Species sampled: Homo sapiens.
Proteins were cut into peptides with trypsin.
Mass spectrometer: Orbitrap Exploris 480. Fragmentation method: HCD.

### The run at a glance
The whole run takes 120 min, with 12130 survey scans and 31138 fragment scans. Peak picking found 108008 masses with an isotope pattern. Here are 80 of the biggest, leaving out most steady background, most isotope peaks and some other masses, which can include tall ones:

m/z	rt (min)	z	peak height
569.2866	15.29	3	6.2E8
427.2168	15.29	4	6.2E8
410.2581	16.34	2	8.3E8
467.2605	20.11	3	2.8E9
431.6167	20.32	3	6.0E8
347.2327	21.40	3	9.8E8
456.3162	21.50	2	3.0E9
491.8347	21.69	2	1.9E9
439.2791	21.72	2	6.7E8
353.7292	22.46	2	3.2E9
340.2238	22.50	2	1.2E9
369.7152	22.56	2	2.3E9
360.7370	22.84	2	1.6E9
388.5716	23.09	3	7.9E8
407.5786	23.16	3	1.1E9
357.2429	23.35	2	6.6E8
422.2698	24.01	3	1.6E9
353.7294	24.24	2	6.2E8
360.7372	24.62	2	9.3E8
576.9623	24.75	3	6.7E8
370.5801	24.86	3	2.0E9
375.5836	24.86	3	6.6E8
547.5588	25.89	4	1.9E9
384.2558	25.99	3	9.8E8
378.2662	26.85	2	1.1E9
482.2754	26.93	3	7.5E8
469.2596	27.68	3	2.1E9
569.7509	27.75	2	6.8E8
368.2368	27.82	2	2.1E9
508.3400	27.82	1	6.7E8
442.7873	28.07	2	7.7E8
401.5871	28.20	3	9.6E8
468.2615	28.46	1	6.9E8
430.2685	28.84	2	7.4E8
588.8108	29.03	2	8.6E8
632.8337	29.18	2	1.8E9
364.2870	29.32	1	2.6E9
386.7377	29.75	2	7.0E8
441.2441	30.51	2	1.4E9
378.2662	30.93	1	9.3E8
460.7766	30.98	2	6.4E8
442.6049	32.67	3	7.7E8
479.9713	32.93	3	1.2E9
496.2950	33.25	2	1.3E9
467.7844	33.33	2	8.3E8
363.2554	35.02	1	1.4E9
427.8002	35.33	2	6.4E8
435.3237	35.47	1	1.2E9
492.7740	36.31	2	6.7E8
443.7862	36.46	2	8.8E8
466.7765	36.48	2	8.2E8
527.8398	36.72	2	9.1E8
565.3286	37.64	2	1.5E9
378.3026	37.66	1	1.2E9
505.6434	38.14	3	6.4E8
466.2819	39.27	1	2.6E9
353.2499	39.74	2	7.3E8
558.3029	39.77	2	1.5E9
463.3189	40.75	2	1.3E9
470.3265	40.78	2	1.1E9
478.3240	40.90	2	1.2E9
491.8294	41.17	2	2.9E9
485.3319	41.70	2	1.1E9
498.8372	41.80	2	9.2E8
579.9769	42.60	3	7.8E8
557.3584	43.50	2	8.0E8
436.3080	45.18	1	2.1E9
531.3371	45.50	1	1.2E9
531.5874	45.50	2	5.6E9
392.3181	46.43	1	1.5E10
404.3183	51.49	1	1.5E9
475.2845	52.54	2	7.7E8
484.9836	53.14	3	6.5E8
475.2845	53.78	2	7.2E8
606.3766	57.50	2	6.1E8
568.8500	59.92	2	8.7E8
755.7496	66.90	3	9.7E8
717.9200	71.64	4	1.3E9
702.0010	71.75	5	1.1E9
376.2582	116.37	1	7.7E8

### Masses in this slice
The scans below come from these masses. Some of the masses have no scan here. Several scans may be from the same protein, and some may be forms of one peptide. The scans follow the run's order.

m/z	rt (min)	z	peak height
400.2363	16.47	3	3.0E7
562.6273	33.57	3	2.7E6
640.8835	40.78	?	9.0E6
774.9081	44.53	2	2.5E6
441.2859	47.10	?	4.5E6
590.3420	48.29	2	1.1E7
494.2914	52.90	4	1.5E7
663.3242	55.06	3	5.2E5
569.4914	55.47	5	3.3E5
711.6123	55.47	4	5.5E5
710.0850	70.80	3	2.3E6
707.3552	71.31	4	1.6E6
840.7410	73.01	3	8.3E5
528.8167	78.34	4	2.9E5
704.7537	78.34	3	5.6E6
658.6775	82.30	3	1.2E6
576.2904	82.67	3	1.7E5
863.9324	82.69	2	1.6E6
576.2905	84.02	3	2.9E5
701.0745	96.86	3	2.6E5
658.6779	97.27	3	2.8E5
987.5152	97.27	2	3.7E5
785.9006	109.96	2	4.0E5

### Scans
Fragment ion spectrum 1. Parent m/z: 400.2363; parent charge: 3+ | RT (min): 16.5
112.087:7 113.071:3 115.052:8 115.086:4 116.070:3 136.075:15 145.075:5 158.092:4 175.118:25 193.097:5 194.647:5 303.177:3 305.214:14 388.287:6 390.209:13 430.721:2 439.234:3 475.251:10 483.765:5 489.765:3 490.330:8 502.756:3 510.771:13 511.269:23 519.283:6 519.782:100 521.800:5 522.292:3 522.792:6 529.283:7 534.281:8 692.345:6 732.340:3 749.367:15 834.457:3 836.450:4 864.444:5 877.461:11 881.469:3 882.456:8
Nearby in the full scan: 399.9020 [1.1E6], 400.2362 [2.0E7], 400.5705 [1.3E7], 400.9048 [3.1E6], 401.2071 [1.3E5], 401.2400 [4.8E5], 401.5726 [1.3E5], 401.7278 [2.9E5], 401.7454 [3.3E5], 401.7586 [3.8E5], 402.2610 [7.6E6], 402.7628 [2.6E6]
Best candidate: K(tmtpro)GYRSQR - weak; else (tmtpro)-KGYRSQR - very weak
The fragments leave the site open.
Fragment assignments (top candidate):
y1	175.118
y2	303.177
y3	390.209
b2	490.330
y1-NH3	158.092
y4-NH3	529.283
y5-NH3	692.345
y6-NH3	749.367
Imm-R-NH3	112.087
Imm-Y	136.075
whole tag	305.214

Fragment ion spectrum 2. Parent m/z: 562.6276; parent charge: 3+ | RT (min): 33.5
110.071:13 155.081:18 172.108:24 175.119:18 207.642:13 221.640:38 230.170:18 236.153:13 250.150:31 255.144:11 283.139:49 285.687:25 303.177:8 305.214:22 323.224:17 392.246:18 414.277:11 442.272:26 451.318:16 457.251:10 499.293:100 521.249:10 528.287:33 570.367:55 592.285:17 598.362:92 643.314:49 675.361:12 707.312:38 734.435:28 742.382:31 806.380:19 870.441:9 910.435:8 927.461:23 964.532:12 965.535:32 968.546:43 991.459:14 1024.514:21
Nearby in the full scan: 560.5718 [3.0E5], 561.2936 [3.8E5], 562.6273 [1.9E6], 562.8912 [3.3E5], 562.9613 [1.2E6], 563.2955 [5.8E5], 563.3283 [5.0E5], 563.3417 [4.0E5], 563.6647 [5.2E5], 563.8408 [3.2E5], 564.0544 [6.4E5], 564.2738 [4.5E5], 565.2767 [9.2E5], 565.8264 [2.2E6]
Best candidate: (tmtpro)-HGVPGQVDAAM(ox)AGR - very strong
Fragment assignments:
y1	175.119
y3	303.177
y5	521.249
y6	592.285
y7	707.312
y8	806.380
y10	991.459
b1	442.272
b1++	221.640
b2	499.293
b2++	250.150
b3	598.362
y5-CH4SO	457.251
y6-CH4SO	528.287
y7-CH4SO	643.314
y8-CH4SO	742.382
y9-CH4SO	870.441
y10-CH4SO	927.461
y11-CH4SO	1024.514
a1	414.277
a3	570.367
int. PG	155.081
int. PGQ	283.139
Imm-H	110.071
whole tag	305.214

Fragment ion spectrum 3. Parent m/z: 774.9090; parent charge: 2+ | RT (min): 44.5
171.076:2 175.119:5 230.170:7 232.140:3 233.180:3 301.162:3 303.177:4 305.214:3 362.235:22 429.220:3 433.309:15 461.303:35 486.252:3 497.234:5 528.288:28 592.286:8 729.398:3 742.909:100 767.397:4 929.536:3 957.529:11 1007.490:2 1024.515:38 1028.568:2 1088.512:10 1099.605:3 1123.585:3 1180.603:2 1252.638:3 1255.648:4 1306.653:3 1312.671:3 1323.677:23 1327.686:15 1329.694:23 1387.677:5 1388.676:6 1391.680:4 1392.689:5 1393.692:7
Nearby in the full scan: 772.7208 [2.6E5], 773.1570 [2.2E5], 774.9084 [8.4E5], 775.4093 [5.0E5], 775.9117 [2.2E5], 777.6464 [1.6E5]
Relative to scan 2, the neutral mass is about 137.06 Da lighter. Recurring here: scan 2's y1, y3 and y6. Shifted by that mass: scan 2's b2 to 362.235 (b1 here), b3 to 461.303 (b2 here).
Best candidate: (tmtpro)-GVPGQVDAAM(ox)AGR - very strong
Fragment assignments:
y1	175.119
y2	232.140
y3	303.177
y6	592.286
y11	1088.512
b1	362.235
b2	461.303
b7	957.529
b8	1028.568
b9	1099.605
y6-CH4SO	528.288
y11-CH4SO	1024.515
y12-CH4SO	1123.585
a2	433.309
a7	929.536
precursor-CH4SO++	742.909
int. PGQVD	497.234
whole tag	305.214

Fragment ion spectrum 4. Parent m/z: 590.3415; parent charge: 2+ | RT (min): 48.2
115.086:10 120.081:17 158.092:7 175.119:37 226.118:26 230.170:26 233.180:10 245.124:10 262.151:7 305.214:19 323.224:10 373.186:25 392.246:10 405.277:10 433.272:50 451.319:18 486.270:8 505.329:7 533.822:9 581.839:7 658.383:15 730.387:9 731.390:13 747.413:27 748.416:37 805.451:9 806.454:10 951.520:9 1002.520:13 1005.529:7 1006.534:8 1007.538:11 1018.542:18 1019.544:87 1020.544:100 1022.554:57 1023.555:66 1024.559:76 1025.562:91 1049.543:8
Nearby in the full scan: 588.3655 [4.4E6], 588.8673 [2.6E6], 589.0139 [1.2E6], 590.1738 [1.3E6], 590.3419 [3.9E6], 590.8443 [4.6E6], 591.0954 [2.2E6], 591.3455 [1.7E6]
Best candidate: (tmtpro)-QPQFISR - very strong
Fragment assignments:
y1	175.119
y2	262.151
y6	747.413
b1	433.272
b3	658.383
b4	805.451
y1-NH3	158.092
y2-NH3	245.124
y6-NH3	730.387
a1	405.277
int. PQF	373.186
int. PQFI	486.270
Imm-F	120.081
whole tag	305.214

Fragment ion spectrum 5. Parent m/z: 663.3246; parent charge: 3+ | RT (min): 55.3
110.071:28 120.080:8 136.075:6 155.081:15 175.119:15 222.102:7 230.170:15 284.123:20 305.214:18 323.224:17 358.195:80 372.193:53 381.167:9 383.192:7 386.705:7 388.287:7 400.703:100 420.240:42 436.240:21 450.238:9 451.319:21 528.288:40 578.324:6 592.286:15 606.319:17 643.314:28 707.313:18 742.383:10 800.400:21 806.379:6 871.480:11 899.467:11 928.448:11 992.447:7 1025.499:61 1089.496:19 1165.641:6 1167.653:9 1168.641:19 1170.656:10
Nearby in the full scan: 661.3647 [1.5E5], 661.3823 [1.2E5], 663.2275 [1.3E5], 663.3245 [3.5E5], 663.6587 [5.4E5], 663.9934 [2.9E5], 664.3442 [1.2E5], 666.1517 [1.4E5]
Against scan 2, the neutral mass is about 302.09 Da heavier. Shared peaks include that scan's y1, y6, y7 and y8.
Best candidate: (tmtpro)-DWHGVPGQ(deam)VDAAM(ox)AGR - strong
Fragment assignments:
y1	175.119
y6	592.286
y7	707.313
y8	806.379
y10	992.447
y11	1089.496
b1	420.240
b2	606.319
b3++	372.193
b4	800.400
b4++	400.703
b5	899.467
b5++	450.238
y6-CH4SO	528.288
y7-CH4SO	643.314
y8-CH4SO	742.383
y10-CH4SO	928.448
y11-CH4SO	1025.499
a2	578.324
int. PG	155.081
int. PGQ(deam)	284.123
int. WHG	381.167
int. VPGQ(deam)	383.192
Imm-H	110.071
whole tag	305.214

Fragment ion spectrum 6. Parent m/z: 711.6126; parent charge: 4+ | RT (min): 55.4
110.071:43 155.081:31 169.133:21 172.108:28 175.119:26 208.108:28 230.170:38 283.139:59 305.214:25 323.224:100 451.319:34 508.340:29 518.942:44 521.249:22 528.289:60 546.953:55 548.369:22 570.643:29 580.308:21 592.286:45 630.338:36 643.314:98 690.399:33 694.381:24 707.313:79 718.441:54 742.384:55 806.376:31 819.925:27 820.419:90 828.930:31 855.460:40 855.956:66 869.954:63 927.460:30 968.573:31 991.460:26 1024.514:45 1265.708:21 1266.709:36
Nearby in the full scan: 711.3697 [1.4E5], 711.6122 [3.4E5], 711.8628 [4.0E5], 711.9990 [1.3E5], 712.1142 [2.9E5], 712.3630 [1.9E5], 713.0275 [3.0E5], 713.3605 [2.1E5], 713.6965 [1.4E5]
Against scan 2, the neutral mass is about 1157.56 Da heavier. Shared peaks include scan 2's y1, y5, y6, y7, y8 and y10. Moved by the same mass, divided by the ion's charge: scan 2's b2++ to 828.930 (b11++ here).
Best candidate: (tmtpro)-QPQFISRDWHGVPGQVDAAM(ox)AGR - strong
Fragment assignments:
y1	175.119
y5	521.249
y6	592.286
y7	707.313
y8	806.376
y10	991.460
b11++	828.930
y6-CH4SO	528.289
y7-CH4SO	643.314
y8-CH4SO	742.384
y10-CH4SO	927.460
y11-CH4SO	1024.514
b8-NH3++	630.338
b11-H2O++	819.925
b11-NH3++	820.419
b12-NH3++	869.954
int. PGQ	283.139
Imm-H	110.071
whole tag	305.214

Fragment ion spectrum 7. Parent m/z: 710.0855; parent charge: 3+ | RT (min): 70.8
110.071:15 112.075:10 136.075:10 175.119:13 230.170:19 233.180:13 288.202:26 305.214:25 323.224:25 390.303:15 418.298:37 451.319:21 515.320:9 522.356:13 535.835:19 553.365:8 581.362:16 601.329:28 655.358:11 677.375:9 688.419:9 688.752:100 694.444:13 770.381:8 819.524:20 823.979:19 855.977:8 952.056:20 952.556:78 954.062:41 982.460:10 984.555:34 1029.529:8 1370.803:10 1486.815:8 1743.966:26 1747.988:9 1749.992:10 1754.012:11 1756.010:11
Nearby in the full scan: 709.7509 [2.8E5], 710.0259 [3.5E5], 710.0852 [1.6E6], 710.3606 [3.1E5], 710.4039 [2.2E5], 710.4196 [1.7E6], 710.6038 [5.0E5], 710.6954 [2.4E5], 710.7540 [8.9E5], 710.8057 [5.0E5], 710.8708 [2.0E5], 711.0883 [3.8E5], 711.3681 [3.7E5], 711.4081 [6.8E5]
Best candidate: (tmtpro)-IYISGM(ox)APRPSLAK(tmtpro) - strong
Fragment assignments:
y1	451.319
y2	522.356
y5	819.524
y13++	855.977
b1	418.298
b2	581.362
b3	694.444
y11-CH4SO	1370.803
y13-CH4SO++	823.979
a1	390.303
a2	553.365
precursor-CH4SO+++	688.752
Imm-Y	136.075
whole tag	305.214

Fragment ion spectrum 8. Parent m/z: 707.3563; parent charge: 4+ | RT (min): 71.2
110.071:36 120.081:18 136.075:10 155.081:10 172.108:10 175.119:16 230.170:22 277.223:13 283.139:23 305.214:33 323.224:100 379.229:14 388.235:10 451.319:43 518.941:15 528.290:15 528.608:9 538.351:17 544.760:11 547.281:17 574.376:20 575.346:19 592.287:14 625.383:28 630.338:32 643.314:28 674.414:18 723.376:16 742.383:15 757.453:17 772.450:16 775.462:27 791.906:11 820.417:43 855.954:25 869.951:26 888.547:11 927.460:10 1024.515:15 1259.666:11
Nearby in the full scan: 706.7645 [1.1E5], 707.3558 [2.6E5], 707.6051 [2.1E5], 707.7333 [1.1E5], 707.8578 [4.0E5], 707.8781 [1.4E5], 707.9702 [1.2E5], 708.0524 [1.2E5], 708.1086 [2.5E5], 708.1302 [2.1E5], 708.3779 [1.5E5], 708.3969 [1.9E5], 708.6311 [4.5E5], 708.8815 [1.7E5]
Best candidate: (tmtpro)-QPQ(-nh3)FISRDWHGVPGQVDAAM(ox)AGR - very weak; else (tmtpro)-Q(-nh3)PQFISRDWHGVPGQVDAAM(ox)AGR - very weak
The fragments leave the site open.
Fragment assignments (top candidate):
y1	175.119
y6	592.287
y11++	544.760
b8	1259.666
b8++	630.338
b9++	723.376
b10++	791.906
b11++	820.417
b11+++	547.281
b12++	869.951
y6-CH4SO	528.290
y7-CH4SO	643.314
y8-CH4SO	742.383
y10-CH4SO	927.460
y11-CH4SO	1024.515
int. PGQ	283.139
Imm-H	110.071
Imm-F	120.081
whole tag	305.214

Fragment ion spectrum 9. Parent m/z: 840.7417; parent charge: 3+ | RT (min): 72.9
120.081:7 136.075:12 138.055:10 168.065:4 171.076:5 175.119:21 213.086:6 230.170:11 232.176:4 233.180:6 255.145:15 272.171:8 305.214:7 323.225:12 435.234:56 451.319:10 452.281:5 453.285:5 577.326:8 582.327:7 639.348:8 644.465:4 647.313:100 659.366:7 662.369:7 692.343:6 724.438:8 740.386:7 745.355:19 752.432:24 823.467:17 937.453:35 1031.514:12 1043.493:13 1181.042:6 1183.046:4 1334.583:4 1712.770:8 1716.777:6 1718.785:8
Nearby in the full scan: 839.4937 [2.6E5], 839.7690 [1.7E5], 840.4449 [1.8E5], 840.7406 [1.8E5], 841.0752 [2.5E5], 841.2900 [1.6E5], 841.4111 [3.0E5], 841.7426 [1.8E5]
Best candidate: (tmtpro)-GSQYW(ox)RFEDGVLDPDYPR - very weak
Fragment assignments:
y1	175.119
y2	272.171
y3	435.234
y5	647.313
y9	1031.514
b3	577.326
b4	740.386
b9++	745.355
b13++	937.453
b15++	1043.493
y2-NH3	255.145
int. DP	213.086
Imm-F	120.081
Imm-Y	136.075
whole tag	305.214

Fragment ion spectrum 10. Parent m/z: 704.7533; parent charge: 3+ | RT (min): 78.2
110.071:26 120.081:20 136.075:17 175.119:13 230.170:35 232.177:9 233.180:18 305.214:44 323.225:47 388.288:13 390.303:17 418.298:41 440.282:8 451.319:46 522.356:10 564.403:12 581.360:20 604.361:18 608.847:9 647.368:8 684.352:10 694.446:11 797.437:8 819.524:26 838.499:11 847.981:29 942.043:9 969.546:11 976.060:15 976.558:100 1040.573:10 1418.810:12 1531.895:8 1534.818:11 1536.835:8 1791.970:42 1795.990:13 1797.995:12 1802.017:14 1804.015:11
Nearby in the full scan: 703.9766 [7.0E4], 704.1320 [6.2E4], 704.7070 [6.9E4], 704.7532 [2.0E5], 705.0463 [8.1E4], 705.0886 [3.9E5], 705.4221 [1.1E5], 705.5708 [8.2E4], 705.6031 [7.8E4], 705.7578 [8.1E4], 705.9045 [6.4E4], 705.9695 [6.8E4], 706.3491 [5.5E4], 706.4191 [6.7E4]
Relative to scan 7, this peptide measures about 16.00 Da lighter. Shared peaks include that scan's b1, b2, b3, y1, y2 and y5. Moved by the same mass, divided by the ion's charge: that scan's y13++ to 847.981.
Best candidate: (tmtpro)-IYISGMAPRPSLAK(tmtpro) - very strong
Fragment assignments:
y1	451.319
y2	522.356
y5	819.524
y11	1418.810
y12	1531.895
y13++	847.981
b1	418.298
b2	581.360
b3	694.446
b5	838.499
b6	969.546
b7	1040.573
b9++	647.368
a1	390.303
Imm-Y	136.075
whole tag	305.214

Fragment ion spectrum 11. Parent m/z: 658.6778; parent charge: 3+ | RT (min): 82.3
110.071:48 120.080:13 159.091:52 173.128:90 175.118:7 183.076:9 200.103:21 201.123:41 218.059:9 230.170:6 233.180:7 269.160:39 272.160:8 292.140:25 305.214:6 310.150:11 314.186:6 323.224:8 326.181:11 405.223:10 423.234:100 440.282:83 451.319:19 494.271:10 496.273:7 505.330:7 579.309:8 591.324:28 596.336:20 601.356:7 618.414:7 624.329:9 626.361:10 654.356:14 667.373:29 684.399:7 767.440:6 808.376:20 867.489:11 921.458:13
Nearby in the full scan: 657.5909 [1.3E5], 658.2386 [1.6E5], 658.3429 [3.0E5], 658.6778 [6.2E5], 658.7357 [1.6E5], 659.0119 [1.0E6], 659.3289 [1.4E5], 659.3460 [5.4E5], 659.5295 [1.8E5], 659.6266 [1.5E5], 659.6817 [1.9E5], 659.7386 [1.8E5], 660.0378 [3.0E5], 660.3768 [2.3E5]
Best candidate: (tmtpro)-SIAQYWLGC(cam)PAPGHL - very strong
Fragment assignments:
y2	269.160
y3	326.181
y4	423.234
y5	494.271
y6	591.324
y8	808.376
y9	921.458
b2	505.330
b5	867.489
y4-H2O	405.223
int. AQ	200.103
int. GC(cam)	218.059
int. PGH	292.140
Imm-H	110.071
Imm-W	159.091
whole tag	305.214

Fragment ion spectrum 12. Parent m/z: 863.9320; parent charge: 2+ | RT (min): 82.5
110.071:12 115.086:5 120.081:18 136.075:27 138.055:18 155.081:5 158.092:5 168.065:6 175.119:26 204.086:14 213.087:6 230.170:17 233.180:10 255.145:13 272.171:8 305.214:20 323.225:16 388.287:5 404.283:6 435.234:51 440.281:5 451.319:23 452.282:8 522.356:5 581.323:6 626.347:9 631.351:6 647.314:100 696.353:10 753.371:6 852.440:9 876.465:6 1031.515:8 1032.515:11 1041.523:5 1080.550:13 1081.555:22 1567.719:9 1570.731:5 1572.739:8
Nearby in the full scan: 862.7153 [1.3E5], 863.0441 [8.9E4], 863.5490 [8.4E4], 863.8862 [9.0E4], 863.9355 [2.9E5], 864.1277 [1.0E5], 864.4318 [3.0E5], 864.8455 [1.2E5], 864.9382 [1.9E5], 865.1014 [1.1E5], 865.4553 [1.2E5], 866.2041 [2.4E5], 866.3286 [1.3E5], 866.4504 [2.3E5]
Best candidate: (tmtpro)-FEDGVLDPDYPR - very strong
Fragment assignments:
y1	175.119
y2	272.171
y3	435.234
y5	647.314
y9	1031.515
b1	452.282
b2	581.323
b3	696.353
b4	753.371
b5	852.440
b7	1080.550
y1-NH3	158.092
y2-NH3	255.145
int. DP	213.087
Imm-F	120.081
Imm-Y	136.075
whole tag	305.214

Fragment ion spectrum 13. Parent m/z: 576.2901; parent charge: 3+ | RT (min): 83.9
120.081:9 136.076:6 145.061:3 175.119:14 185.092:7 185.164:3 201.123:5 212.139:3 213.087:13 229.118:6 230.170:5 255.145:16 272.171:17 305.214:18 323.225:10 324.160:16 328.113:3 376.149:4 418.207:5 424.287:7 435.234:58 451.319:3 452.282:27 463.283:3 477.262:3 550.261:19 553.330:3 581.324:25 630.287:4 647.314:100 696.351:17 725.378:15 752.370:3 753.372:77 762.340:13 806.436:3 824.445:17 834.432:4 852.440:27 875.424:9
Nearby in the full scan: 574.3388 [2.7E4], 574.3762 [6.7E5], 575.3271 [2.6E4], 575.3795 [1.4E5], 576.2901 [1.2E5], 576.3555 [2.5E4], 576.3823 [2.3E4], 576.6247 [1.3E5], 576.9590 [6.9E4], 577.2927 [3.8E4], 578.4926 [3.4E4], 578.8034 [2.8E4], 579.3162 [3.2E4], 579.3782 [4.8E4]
The same neutral mass as scan 12, in a different charge state. The peaks in common include that scan's b2, b3, b4, b5, y1, y2, y3 and y5.
Best candidate: (tmtpro)-FEDGVLDPDYPR - very strong
Fragment assignments:
y1	175.119
y2	272.171
y3	435.234
y4	550.261
y5	647.314
y5++	324.160
y6	762.340
y7	875.424
b1	452.282
b2	581.324
b3	696.351
b4	753.372
b5	852.440
y2-NH3	255.145
y3-NH3	418.207
y5-NH3	630.287
b5-H2O	834.432
a1	424.287
a2	553.330
a4	725.378
a5	824.445
int. DP-CO	185.092
int. LD-CO	201.123
int. DP	213.087
int. LD	229.118
int. DPD	328.113
int. PDY	376.149
Imm-F	120.081
Imm-Y	136.076
whole tag	305.214

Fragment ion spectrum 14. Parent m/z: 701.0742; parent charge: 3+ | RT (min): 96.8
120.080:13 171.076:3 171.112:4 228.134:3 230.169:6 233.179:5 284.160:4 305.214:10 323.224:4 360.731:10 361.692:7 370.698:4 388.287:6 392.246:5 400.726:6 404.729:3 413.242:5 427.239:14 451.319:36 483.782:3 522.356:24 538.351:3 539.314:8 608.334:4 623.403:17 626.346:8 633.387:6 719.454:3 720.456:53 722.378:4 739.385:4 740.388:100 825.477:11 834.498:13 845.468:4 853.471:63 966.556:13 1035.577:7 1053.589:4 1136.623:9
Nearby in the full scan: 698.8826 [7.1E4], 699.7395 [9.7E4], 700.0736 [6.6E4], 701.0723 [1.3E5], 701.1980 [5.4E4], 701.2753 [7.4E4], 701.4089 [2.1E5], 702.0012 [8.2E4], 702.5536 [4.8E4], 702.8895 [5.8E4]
Best candidate: (tmtpro)-SFSNIISTLNPTAK(tmtpro) - very strong
Fragment assignments:
y1	451.319
y2	522.356
y3	623.403
y4	720.456
y4++	360.731
y5	834.498
b1	392.246
b2	539.314
b3	626.346
b4	740.388
b5	853.471
b6	966.556
b7	1053.589
b3-H2O	608.334
b4-H2O	722.378
b7-H2O	1035.577
b8-H2O	1136.623
a5	825.477
int. NI	228.134
Imm-F	120.080
whole tag	305.214

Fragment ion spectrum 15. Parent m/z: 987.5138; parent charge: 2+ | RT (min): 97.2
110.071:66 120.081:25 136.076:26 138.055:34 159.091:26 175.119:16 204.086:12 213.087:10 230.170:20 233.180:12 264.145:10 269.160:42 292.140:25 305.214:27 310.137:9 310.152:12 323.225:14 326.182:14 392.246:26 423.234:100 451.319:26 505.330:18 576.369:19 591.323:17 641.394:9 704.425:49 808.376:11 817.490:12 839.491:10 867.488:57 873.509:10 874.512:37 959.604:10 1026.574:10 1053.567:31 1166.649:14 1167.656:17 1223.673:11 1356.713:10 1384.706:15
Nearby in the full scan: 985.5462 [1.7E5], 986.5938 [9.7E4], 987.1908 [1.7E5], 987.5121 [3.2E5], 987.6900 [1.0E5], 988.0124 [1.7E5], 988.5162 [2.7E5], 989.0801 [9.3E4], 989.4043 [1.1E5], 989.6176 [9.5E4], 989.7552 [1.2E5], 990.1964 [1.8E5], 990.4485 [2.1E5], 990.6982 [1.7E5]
Same neutral mass as scan 11, at another charge, but 15 min later. The peaks in common include scan 11's b2, b5, y2, y3, y4, y6 and y8.
Best candidate: (tmtpro)-SIAQYWLGC(cam)PAPGHL - very strong
Fragment assignments:
y2	269.160
y3	326.182
y4	423.234
y6	591.323
y8	808.376
b1	392.246
b2	505.330
b3	576.369
b4	704.425
b5	867.488
b6	1053.567
b7	1166.649
b8	1223.673
a5	839.491
int. PGH	292.140
Imm-H	110.071
Imm-Y	136.076
Imm-W	159.091
whole tag	305.214
b7 iso1	1167.656

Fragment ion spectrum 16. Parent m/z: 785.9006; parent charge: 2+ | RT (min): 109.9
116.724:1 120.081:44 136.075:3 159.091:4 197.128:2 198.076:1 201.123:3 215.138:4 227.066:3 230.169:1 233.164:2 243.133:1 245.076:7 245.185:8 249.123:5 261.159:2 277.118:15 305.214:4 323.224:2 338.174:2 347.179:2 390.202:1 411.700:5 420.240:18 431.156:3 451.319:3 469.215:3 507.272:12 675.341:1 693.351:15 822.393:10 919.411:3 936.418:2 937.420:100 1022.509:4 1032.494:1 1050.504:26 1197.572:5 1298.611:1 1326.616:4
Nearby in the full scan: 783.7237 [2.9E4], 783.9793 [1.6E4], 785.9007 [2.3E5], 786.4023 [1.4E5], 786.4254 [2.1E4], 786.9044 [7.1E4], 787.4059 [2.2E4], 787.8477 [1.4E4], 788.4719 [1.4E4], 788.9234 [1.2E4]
Best candidate: (tmtpro)-DSWEDIFELL - very strong
Fragment assignments:
y2	245.185
b1	420.240
b2	507.272
b3	693.351
b4	822.393
b5	937.420
b6	1050.504
b7	1197.572
b8	1326.616
b3-H2O	675.341
b5-H2O	919.411
b6-H2O	1032.494
a6	1022.509
a8	1298.611
int. EL-CO	215.138
int. ED-H2O	227.066
int. IF-CO	233.164
int. EL	243.133
int. ED	245.076
int. FE-CO	249.123
int. IF	261.159
int. FE	277.118
int. IFE	390.202
int. WED	431.156
Imm-F	120.081
Imm-W	159.091
whole tag	305.214

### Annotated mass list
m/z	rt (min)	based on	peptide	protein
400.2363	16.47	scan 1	K(tmtpro)GYRSQR (only a guess)	VTN, if the peptide is right
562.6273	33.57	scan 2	(tmtpro)-HGVPGQVDAAM(ox)AGR	VTN
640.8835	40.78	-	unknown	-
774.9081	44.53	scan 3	(tmtpro)-GVPGQVDAAM(ox)AGR	VTN
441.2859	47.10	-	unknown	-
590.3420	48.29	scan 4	(tmtpro)-QPQFISR	VTN (or a close relative)
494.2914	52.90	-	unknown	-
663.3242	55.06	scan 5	(tmtpro)-DWHGVPGQ(deam)VDAAM(ox)AGR	VTN
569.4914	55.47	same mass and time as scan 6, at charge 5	(tmtpro)-QPQFISRDWHGVPGQVDAAM(ox)AGR	VTN
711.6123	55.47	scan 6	(tmtpro)-QPQFISRDWHGVPGQVDAAM(ox)AGR	VTN
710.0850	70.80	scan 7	(tmtpro)-IYISGM(ox)APRPSLAK(tmtpro)	VTN
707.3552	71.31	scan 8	(tmtpro)-QPQ(-nh3)FISRDWHGVPGQVDAAM(ox)AGR (only a guess)	VTN, if the peptide is right
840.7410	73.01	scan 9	(tmtpro)-GSQYW(ox)RFEDGVLDPDYPR (only a guess)	VTN, if the peptide is right
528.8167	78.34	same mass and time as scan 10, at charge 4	(tmtpro)-IYISGMAPRPSLAK(tmtpro)	VTN
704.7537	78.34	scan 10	(tmtpro)-IYISGMAPRPSLAK(tmtpro)	VTN
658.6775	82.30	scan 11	(tmtpro)-SIAQYWLGC(cam)PAPGHL	VTN
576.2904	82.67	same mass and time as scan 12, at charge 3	(tmtpro)-FEDGVLDPDYPR	VTN
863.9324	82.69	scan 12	(tmtpro)-FEDGVLDPDYPR	VTN
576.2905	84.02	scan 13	(tmtpro)-FEDGVLDPDYPR	VTN
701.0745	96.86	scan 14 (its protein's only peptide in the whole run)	(tmtpro)-SFSNIISTLNPTAK(tmtpro)	QPCT (rests on one peptide)
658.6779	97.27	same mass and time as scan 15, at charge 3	(tmtpro)-SIAQYWLGC(cam)PAPGHL	VTN
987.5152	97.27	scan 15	(tmtpro)-SIAQYWLGC(cam)PAPGHL	VTN
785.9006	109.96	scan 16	(tmtpro)-DSWEDIFELL	VTN

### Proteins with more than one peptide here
- Scans 2, 3, 4, 5, 6, 7, 10, 11, 12, 13, 15 and 16: 9 peptides of Vitronectin (VTN, P04004). These scans cover residues 230-241, 311-320, 331-367 and 464-478 of its 478 residues. 1 of the peptides could also come from a close relative. Scans 1, 8 and 9 may belong here too.